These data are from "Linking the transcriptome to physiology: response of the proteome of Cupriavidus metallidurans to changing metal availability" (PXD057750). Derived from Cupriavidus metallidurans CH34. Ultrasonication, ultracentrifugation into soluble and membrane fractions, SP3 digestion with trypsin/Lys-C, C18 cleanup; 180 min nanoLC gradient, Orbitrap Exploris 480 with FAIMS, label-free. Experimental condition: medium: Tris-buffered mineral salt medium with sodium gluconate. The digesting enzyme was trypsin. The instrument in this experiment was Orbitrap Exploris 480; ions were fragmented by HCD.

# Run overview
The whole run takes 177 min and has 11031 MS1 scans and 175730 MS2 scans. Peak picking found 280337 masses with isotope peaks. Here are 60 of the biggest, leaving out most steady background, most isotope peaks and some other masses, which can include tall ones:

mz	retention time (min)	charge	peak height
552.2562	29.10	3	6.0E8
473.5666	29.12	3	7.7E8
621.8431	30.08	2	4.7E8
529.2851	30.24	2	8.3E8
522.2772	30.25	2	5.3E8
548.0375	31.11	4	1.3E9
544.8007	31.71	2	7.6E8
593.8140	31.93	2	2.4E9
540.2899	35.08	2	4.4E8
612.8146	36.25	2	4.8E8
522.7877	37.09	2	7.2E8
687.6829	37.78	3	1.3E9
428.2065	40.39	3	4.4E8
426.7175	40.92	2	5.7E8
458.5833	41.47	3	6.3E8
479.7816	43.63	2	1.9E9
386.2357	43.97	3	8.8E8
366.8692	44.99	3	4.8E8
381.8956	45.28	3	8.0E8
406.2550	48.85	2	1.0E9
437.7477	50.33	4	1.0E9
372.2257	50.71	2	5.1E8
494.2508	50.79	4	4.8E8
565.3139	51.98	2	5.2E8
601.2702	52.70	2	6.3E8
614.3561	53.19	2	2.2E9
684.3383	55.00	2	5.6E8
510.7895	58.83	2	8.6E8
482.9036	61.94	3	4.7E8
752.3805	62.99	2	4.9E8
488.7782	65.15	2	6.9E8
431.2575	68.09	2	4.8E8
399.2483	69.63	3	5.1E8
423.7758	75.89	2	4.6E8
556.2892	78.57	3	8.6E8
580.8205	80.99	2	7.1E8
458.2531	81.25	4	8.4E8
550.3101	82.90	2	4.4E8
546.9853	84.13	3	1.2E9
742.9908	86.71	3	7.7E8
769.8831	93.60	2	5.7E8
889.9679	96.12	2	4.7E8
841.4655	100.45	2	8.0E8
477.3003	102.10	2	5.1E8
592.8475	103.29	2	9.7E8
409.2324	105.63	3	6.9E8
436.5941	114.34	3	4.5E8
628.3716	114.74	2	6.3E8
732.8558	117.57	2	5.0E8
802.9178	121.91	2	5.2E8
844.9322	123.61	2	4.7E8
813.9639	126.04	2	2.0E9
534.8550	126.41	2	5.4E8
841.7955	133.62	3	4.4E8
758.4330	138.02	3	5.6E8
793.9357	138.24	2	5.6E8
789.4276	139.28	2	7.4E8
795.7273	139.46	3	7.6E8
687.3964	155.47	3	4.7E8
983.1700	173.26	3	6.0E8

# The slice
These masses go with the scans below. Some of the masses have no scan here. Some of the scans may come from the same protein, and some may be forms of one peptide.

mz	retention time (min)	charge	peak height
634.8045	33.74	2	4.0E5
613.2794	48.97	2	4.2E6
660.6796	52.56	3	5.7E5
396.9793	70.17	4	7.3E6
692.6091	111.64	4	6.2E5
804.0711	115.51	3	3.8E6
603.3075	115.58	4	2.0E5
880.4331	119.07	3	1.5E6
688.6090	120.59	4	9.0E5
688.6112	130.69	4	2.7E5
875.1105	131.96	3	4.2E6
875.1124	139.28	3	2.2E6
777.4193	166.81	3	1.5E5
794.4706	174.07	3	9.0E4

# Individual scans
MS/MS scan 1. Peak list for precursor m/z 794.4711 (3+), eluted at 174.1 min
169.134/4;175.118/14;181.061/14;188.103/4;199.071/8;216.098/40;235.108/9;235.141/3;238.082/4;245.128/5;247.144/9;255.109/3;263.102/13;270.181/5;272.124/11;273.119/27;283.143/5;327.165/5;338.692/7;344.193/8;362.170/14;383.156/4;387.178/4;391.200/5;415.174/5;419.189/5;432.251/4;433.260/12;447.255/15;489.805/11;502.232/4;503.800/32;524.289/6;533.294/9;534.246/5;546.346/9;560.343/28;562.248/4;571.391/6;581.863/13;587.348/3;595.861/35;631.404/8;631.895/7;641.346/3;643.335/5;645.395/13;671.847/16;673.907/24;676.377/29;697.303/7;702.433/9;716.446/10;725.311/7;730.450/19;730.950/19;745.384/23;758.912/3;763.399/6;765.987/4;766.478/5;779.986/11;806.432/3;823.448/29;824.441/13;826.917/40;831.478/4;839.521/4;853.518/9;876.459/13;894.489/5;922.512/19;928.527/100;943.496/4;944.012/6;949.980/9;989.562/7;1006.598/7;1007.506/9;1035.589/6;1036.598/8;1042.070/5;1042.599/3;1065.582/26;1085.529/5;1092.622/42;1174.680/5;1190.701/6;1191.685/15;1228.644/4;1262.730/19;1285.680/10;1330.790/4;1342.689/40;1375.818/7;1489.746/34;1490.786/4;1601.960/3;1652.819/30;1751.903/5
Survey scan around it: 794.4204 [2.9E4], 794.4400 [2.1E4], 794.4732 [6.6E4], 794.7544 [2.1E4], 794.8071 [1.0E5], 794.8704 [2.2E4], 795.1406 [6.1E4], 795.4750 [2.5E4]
Assignments: 175.12 y1 +R | 432.25 y4 +LGS | 676.38 y6 +PF | 338.69 y6++ | 823.45 y7 +F | 922.51 y8 +V | 1035.59 y9 +L | 1092.62 y10 +G | 1191.69 y11 +V | 1262.73 y12 +A | 1375.82 y13 +L | 1601.96 y15 +LL | 447.26 b7++ | 1006.60 b8 +L | 503.80 b8++ | 560.34 b9++ +L | 1190.70 b10 +A | 595.86 b10++ | 645.40 b11++ +V | 673.91 b12++ +G | 730.45 b13++ +L | 779.99 b14++ +V | 853.52 b15++ +F | 245.13 y2-NH3 | 806.43 y7-NH3 | 1174.68 y11-NH3 | 763.40 b6-NH3 | 989.56 b8-NH3 | 587.35 b10-NH3++ | 270.18 int. VGL | 730.95 b13++ isotope
Call: (-17.03)-QRRAVWLLLAVGLVFPFLGSR
Estimated confidence: secure
Alternatives: n/a

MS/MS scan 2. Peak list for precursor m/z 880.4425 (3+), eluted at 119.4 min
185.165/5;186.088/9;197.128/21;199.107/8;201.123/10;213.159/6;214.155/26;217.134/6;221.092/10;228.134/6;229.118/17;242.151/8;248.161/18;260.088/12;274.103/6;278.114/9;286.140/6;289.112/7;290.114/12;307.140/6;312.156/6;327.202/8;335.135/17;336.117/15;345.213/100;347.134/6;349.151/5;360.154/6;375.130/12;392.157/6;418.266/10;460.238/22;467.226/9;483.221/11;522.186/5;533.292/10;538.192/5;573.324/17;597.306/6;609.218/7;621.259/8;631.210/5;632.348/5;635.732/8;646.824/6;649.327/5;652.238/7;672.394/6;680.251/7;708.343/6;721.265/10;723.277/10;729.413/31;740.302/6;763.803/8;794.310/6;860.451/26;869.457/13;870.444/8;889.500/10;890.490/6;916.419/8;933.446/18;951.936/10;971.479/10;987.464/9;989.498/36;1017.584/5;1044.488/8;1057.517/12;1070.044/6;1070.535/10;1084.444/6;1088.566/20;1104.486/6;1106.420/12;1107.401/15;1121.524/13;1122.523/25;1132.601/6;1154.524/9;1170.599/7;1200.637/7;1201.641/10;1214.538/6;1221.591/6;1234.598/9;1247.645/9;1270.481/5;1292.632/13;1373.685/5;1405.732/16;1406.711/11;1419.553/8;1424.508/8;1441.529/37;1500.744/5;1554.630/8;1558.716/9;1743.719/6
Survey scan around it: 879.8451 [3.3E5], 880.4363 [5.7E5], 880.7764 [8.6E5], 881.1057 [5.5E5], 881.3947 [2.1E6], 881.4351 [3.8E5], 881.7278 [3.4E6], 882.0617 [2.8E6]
Assignments: 708.34 y6 | 933.45 y8 +PQ | 467.23 y8++ | 1121.52 y10 +ST | 1234.60 y11 +I | 649.33 b6 | 1122.52 b11 | 1221.59 b12 +V | 1292.63 b13 +A | 646.82 b13++ | 1405.73 b14 +I | 916.42 y8-NH3 | 1104.49 y10-NH3 | 1500.74 y14-NH3
Call: SDIPHVMN(+0.98)GLGVAIISTPQGLM(+15.99)TDR
Estimated confidence: probable
Alternatives: n/a

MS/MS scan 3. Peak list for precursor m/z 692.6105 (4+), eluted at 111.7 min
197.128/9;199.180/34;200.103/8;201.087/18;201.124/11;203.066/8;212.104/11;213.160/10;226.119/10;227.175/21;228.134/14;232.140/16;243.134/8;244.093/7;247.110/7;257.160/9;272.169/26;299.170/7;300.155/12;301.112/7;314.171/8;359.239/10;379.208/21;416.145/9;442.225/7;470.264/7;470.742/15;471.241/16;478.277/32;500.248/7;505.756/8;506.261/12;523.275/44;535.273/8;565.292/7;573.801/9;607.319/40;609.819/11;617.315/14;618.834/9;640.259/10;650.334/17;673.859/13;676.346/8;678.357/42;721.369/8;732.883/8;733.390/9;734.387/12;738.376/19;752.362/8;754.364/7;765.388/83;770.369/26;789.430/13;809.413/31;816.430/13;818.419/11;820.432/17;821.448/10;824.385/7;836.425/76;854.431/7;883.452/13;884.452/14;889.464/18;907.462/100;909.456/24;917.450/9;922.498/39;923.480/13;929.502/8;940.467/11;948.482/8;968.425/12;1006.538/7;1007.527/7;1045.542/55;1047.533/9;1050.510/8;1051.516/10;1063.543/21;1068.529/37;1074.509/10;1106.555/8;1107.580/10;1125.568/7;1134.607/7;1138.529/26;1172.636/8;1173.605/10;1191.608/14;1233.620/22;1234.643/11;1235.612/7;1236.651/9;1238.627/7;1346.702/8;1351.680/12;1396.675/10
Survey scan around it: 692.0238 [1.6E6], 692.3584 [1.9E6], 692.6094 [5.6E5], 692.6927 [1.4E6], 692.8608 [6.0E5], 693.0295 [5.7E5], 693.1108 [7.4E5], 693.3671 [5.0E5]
Assignments: 650.33 y5 | 820.43 y7 +GL | 948.48 y8 +Q | 1045.54 y9 +P | 523.28 y9++ | 573.80 y10++ +T | 1233.62 y11 +S | 617.32 y11++ | 1346.70 y12 +I | 673.86 y12++ | 203.07 b2 +SD | 968.43 b9 | 1138.53 b11 +LG | 565.29 y10-NH3++ | 1051.52 y20-NH3++
Call: SDIPHVM(+15.99)N(+0.98)GLGVAIISTPQGLMTDRK
Estimated confidence: probable
Alternatives: n/a

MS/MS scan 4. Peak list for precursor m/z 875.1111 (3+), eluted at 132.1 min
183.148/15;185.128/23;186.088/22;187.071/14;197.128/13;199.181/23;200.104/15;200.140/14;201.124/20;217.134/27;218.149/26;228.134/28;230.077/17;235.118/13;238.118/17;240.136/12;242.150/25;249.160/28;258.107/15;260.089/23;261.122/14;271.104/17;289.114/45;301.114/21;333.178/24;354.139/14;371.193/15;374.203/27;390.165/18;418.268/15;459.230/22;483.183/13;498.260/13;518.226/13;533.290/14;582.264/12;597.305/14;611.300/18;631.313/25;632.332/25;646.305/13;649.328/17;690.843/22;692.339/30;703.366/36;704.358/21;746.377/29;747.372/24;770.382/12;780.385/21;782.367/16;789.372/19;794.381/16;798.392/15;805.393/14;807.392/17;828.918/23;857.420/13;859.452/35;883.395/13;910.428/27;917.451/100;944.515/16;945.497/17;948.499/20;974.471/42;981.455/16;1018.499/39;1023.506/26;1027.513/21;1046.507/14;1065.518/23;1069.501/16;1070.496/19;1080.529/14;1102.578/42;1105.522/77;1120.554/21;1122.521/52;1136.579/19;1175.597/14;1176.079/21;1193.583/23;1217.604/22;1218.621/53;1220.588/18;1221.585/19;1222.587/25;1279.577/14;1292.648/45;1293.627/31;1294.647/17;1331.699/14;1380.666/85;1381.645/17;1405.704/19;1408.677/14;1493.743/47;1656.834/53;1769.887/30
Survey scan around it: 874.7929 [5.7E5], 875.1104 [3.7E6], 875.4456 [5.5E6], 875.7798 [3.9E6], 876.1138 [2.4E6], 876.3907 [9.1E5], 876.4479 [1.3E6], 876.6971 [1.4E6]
Compared with scan 2, the neutral mass is about 15.99 Da lighter. Shared peaks include that scan's b6, b11, b12, b13 and b14. Shifted by that mass, divided by the ion's charge: scan 2's y6 to 692.34, y8 to 917.45, y8++ to 459.23, y10 to 1105.52, y11 to 1218.62.
Assignments: 692.34 y6 | 917.45 y8 +PQ | 459.23 y8++ | 1018.50 y9 +T | 1105.52 y10 +S | 1218.62 y11 +I | 1331.70 y12 +I | 649.33 b6 | 780.39 b7 +M | 1065.52 b10 +N(+0.98)GL | 1122.52 b11 +G | 1221.59 b12 +V | 611.30 b12++ | 1292.65 b13 +A | 1405.70 b14 +I | 703.37 b14++ | 631.31 b6-H2O | 228.13 int. GLG | 1222.59 b12 isotope
Call: SDIPHVMN(+0.98)GLGVAIISTPQGLMTDR
Estimated confidence: probable
Alternatives: n/a

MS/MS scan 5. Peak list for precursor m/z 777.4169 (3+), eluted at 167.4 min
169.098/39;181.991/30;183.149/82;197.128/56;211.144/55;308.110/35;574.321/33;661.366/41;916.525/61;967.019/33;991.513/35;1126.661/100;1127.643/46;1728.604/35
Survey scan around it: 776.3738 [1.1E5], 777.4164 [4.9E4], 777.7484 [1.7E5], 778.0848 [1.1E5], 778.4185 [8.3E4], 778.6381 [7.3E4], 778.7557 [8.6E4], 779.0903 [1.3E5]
Assignments: 661.37 y6 | 916.53 y9 +AAL | 1126.66 y11 +PI | 308.11 b2 +FC(+57.02)
Call: FC(+57.02)LWANELGLPIAALNLGTTR
Estimated confidence: uncertain
Alternatives: n/a

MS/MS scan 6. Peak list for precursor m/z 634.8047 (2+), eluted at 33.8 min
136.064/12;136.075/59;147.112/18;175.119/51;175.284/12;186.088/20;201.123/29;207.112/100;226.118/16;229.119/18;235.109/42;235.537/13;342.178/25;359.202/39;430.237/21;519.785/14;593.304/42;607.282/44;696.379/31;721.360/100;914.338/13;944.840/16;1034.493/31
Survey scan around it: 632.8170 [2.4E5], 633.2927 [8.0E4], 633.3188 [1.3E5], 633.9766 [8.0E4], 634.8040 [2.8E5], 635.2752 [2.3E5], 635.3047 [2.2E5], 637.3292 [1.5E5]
Assignments: 175.12 y1 +R | 359.20 y3 +PS | 430.24 y4 +A | 593.30 y5 +Y | 721.36 y7 +GA | 1034.49 y10 +ANQ | 235.11 b2 +SF | 342.18 y3-NH3 | 207.11 a2 | 186.09 int. AN | 136.08 imm Y
Call: SFANQGAYAPSR
Estimated confidence: secure
Alternatives: n/a

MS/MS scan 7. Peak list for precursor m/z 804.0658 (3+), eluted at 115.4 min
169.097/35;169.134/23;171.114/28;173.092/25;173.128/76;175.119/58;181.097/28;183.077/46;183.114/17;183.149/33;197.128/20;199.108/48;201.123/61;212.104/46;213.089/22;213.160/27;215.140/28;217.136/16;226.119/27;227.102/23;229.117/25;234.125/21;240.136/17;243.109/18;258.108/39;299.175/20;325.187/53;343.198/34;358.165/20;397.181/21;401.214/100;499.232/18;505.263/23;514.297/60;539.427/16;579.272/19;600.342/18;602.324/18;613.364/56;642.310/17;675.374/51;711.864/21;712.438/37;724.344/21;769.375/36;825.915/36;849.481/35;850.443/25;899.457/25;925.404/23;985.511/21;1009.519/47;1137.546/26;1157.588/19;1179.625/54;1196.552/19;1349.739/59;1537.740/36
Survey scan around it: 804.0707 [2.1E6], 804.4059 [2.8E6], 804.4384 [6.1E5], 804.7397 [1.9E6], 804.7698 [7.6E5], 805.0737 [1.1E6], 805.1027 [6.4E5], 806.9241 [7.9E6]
Assignments: 175.12 y1 +R | 401.21 y3 +PE | 514.30 y4 +L | 613.36 y5 +V | 712.44 y6 +V | 849.48 y7 +H | 1009.52 y8 +C(+57.02) | 505.26 y8++ | 1179.63 y10 +GI | 711.86 y12++ +NE | 1537.74 y13 +D | 769.38 y13++ | 825.92 y14++ +I | 899.46 y15++ +F | 258.11 b3 +EAG | 183.08 b2-H2O | 173.09 a2
Call: EAGIQNFIDNEGIC(+57.02)HVVLPER
Estimated confidence: secure
Alternatives: n/a

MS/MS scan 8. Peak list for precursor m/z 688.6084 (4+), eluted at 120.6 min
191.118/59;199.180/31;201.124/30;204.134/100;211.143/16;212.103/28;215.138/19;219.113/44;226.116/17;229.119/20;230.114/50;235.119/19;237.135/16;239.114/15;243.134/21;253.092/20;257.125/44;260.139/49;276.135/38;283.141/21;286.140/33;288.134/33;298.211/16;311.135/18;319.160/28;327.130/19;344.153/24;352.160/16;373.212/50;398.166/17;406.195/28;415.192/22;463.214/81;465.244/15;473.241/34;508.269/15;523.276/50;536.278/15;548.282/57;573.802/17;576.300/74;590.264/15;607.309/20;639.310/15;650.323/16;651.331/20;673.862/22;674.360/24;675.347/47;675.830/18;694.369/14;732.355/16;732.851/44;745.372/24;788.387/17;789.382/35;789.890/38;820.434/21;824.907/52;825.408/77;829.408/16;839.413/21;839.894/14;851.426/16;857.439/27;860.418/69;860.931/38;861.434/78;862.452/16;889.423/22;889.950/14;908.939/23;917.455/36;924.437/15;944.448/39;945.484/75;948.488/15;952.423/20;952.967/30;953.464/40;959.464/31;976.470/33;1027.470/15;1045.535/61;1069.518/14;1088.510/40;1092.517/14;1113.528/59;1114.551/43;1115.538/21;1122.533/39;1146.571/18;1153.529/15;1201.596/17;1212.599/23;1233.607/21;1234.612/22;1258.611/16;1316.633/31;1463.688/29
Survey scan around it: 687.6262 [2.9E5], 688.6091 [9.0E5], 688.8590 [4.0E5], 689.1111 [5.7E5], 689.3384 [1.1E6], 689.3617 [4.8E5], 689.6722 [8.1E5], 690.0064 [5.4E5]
Relative to scan 3, the neutral mass is about 16.01 Da lighter. Recurring here: that scan's y5, y7, y8, y9, y9++, y10++, y11 and y12++. Moved by the same mass: that scan's b9 to 952.42, b11 to 1122.53.
Assignments: 650.32 y5 | 820.43 y7 +GL | 948.49 y8 +Q | 1045.54 y9 +P | 523.28 y9++ | 1146.57 y10 +T | 573.80 y10++ | 1233.61 y11 +S | 673.86 y12++ +I | 952.42 b9 | 1122.53 b11 +LG | 373.21 y6-H2O++ | 694.37 b14-H2O++ | 674.36 y12++ isotope | 1234.61 y11 isotope
Call: SDIPHVMN(+0.98)GLGVAIISTPQGLMTDRK
Estimated confidence: favoured
Alternatives: n/a

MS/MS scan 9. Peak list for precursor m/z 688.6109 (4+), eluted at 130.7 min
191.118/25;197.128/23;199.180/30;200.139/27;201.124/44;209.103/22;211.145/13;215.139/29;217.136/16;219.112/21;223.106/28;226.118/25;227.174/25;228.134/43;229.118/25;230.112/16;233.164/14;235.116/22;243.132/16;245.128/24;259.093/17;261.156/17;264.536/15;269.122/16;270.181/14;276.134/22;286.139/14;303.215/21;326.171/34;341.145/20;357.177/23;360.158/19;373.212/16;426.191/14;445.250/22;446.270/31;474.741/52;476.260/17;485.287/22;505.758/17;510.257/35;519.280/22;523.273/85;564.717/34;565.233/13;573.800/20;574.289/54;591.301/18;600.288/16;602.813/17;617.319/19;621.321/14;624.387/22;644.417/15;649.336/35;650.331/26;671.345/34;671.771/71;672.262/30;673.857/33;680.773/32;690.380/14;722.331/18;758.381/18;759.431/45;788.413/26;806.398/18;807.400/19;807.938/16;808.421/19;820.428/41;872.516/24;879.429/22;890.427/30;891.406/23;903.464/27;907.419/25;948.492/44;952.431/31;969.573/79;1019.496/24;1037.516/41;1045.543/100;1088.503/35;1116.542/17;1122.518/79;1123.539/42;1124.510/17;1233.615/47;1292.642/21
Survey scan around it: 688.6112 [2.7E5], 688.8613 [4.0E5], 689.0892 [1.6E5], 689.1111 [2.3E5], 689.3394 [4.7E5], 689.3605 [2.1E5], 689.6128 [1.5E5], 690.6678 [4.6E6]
Compared with scan 3, this peptide measures about 16.00 Da lighter. Recurring here: that scan's y7, y8, y9, y9++, y10++, y11, y11++ and y12++. Moved by the same mass: that scan's b9 to 952.43, b11 to 1122.52.
Assignments: 303.22 y2 +RK | 519.28 y4 +TD | 650.33 y5 +M | 820.43 y7 +GL | 948.49 y8 +Q | 1045.54 y9 +P | 523.27 y9++ | 573.80 y10++ +T | 1233.62 y11 +S | 617.32 y11++ | 673.86 y12++ +I | 649.34 b6 | 952.43 b9 +MN(+0.98)G | 1122.52 b11 +LG | 1292.64 b13 +VA | 373.21 y6-H2O++ | 228.13 int. GLG | 270.18 int. LGV | 286.14 int. N(+0.98)GL | 326.17 int. DIP
Call: SDIPHVMN(+0.98)GLGVAIISTPQGLMTDRK
Estimated confidence: probable
Alternatives: n/a

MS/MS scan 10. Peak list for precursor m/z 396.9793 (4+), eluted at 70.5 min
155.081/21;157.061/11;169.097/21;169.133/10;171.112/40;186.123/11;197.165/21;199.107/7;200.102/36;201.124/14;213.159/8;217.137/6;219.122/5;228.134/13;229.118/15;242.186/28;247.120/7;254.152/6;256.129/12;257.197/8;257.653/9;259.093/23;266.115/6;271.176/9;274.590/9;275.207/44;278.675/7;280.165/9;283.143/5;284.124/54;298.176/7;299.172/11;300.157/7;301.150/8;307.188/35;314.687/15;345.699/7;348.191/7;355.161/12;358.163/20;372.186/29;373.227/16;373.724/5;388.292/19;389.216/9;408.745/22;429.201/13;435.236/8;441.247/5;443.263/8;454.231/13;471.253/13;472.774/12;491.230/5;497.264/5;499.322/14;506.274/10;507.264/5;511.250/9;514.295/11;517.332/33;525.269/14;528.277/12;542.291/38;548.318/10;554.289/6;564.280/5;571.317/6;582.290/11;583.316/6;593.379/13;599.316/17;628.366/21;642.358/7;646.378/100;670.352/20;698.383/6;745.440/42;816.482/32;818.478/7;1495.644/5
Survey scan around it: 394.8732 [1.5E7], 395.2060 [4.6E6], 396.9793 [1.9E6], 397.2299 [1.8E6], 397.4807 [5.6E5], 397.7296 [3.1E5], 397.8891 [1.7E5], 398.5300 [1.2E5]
Assignments: nothing assigned
Call: no confident match

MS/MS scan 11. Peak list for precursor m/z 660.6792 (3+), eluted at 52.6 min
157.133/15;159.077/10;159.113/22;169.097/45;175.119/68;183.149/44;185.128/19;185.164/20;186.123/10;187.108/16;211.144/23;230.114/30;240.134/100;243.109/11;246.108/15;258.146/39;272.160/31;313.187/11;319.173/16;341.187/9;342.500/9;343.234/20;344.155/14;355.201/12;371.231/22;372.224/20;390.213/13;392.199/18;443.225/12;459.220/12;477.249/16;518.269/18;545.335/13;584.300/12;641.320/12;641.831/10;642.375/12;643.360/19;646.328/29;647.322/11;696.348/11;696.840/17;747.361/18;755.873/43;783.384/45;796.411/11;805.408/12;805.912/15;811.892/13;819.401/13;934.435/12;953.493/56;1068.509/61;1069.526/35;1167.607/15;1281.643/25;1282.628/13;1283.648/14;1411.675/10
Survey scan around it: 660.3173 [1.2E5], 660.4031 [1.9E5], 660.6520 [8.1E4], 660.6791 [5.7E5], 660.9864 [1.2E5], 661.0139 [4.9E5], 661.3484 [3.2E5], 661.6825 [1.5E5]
Assignments: 175.12 y1 +R | 319.17 y3 +GS | 390.21 y4 +A | 518.27 y5 +Q | 646.33 y6 +Q | 783.38 y7 +H | 392.20 y7++ | 953.49 y9 +GL | 477.25 y9++ | 1068.51 y10 +D | 1167.61 y11 +V | 584.30 y11++ | 1281.64 y12 +N | 641.32 y12++ | 755.87 y14++ +TQ | 805.41 y15++ +V | 187.11 b2 +VS | 258.15 b3 +A | 371.23 b4 +L | 696.35 y13-H2O++ | 696.84 y13-NH3++ | 747.36 y14-NH3++ | 169.10 b2-H2O | 240.13 b3-H2O | 796.41 b8-NH3 | 159.11 a2 | 343.23 a4 | 157.13 int. AL-CO | 159.08 int. SA | 185.13 int. AL | 230.11 int. TQ | 243.11 int. QN | 272.16 int. SAL | 344.16 int. TQN | 443.23 int. VTQN | 805.91 y15++ isotope
Call: VSALVTQNVDGLHQQAGSR
Estimated confidence: secure
Alternatives: n/a

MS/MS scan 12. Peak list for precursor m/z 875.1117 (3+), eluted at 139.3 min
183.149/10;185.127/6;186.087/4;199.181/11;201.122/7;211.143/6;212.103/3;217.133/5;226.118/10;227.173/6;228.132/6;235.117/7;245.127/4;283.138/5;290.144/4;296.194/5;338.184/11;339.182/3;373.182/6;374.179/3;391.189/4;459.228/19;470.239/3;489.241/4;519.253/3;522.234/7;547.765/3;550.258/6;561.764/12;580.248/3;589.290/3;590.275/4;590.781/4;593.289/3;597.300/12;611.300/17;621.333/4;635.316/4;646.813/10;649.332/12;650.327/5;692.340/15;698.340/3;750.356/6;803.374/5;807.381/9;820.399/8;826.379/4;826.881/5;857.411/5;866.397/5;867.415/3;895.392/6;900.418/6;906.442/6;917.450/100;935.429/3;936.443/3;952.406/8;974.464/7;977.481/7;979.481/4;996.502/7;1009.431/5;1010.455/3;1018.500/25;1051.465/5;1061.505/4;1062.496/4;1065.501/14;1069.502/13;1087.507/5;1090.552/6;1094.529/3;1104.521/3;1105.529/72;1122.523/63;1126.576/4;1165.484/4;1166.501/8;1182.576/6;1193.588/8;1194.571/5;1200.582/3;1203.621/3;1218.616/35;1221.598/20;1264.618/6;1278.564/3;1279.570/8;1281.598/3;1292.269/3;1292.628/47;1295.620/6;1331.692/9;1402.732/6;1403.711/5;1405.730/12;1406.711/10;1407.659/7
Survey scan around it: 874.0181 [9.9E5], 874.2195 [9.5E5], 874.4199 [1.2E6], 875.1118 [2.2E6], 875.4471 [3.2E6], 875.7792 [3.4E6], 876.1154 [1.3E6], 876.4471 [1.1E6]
The same precursor as scan 4, but 7 min later. The peaks in common include scan 4's b14, y6, y8, y8++, y9, y10, y11 and y12.
Assignments: 290.14 y2 +DR | 391.19 y3 +T | 522.23 y4 +M | 635.32 y5 +L | 692.34 y6 +G | 820.40 y7 +Q | 917.45 y8 +P | 459.23 y8++ | 1018.50 y9 +T | 1105.53 y10 +S | 1218.62 y11 +I | 1331.69 y12 +I | 1402.73 y13 +A | 550.26 b5 | 649.33 b6 +V | 895.39 b8 +MN(+0.98) | 952.41 b9 +G | 1065.50 b10 +L | 1122.52 b11 +G | 561.76 b11++ | 1221.60 b12 +V | 611.30 b12++ | 1292.63 b13 +A | 646.81 b13++ | 1405.73 b14 +I | 373.18 y3-H2O | 803.37 y7-NH3 | 900.42 y8-NH3 | 1087.51 y10-H2O | 979.48 y19-NH3++ | 1104.52 b11-H2O | 621.33 a6 | 1094.53 a11 | 183.15 int. IP-CO | 185.13 int. AI | 186.09 int. QG | 199.18 int. II-CO | 201.12 int. IS | 211.14 int. IP | 226.12 int. PQ | 227.17 int. II | 228.13 int. GLG | 235.12 int. PH | 283.14 int. PQG
Call: SDIPHVMN(+0.98)GLGVAIISTPQGLMTDR
Estimated confidence: probable
Alternatives: n/a

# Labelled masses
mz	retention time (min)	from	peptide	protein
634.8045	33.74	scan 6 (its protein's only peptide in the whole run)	SFANQGAYAPSR	pbpC (rests on one peptide)
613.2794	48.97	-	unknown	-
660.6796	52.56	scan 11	VSALVTQNVDGLHQQAGSR	protein acetyllysine N-acetyltransferase (Q1LAP6)
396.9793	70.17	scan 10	unknown	-
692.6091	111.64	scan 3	SDIPHVM(+15.99)N(+0.98)GLGVAIISTPQGLMTDRK	rpsH
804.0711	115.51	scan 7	EAGIQNFIDNEGIC(+57.02)HVVLPER	leuC
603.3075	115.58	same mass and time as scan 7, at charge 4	EAGIQNFIDNEGIC(+57.02)HVVLPER	leuC
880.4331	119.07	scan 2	SDIPHVMN(+0.98)GLGVAIISTPQGLM(+15.99)TDR	rpsH
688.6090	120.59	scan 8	SDIPHVMN(+0.98)GLGVAIISTPQGLMTDRK (uncertain)	rpsH, if the peptide is right
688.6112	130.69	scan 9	SDIPHVMN(+0.98)GLGVAIISTPQGLMTDRK	rpsH
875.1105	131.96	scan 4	SDIPHVMN(+0.98)GLGVAIISTPQGLMTDR	rpsH
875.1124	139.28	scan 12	SDIPHVMN(+0.98)GLGVAIISTPQGLMTDR	rpsH
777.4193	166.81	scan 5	FC(+57.02)LWANELGLPIAALNLGTTR (uncertain)	protein acetyllysine N-acetyltransferase (Q1LAP6), if the peptide is right
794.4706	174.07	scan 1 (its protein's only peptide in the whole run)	(-17.03)-QRRAVWLLLAVGLVFPFLGSR	livM1 (rests on one peptide)

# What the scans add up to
- Scans 2, 3, 4, 9 and 12: 2 peptides of Small ribosomal subunit protein uS8 (rpsH, Q1LI51). These scans cover residues 91-116 of its 131 residues. Scan 8 may belong here too.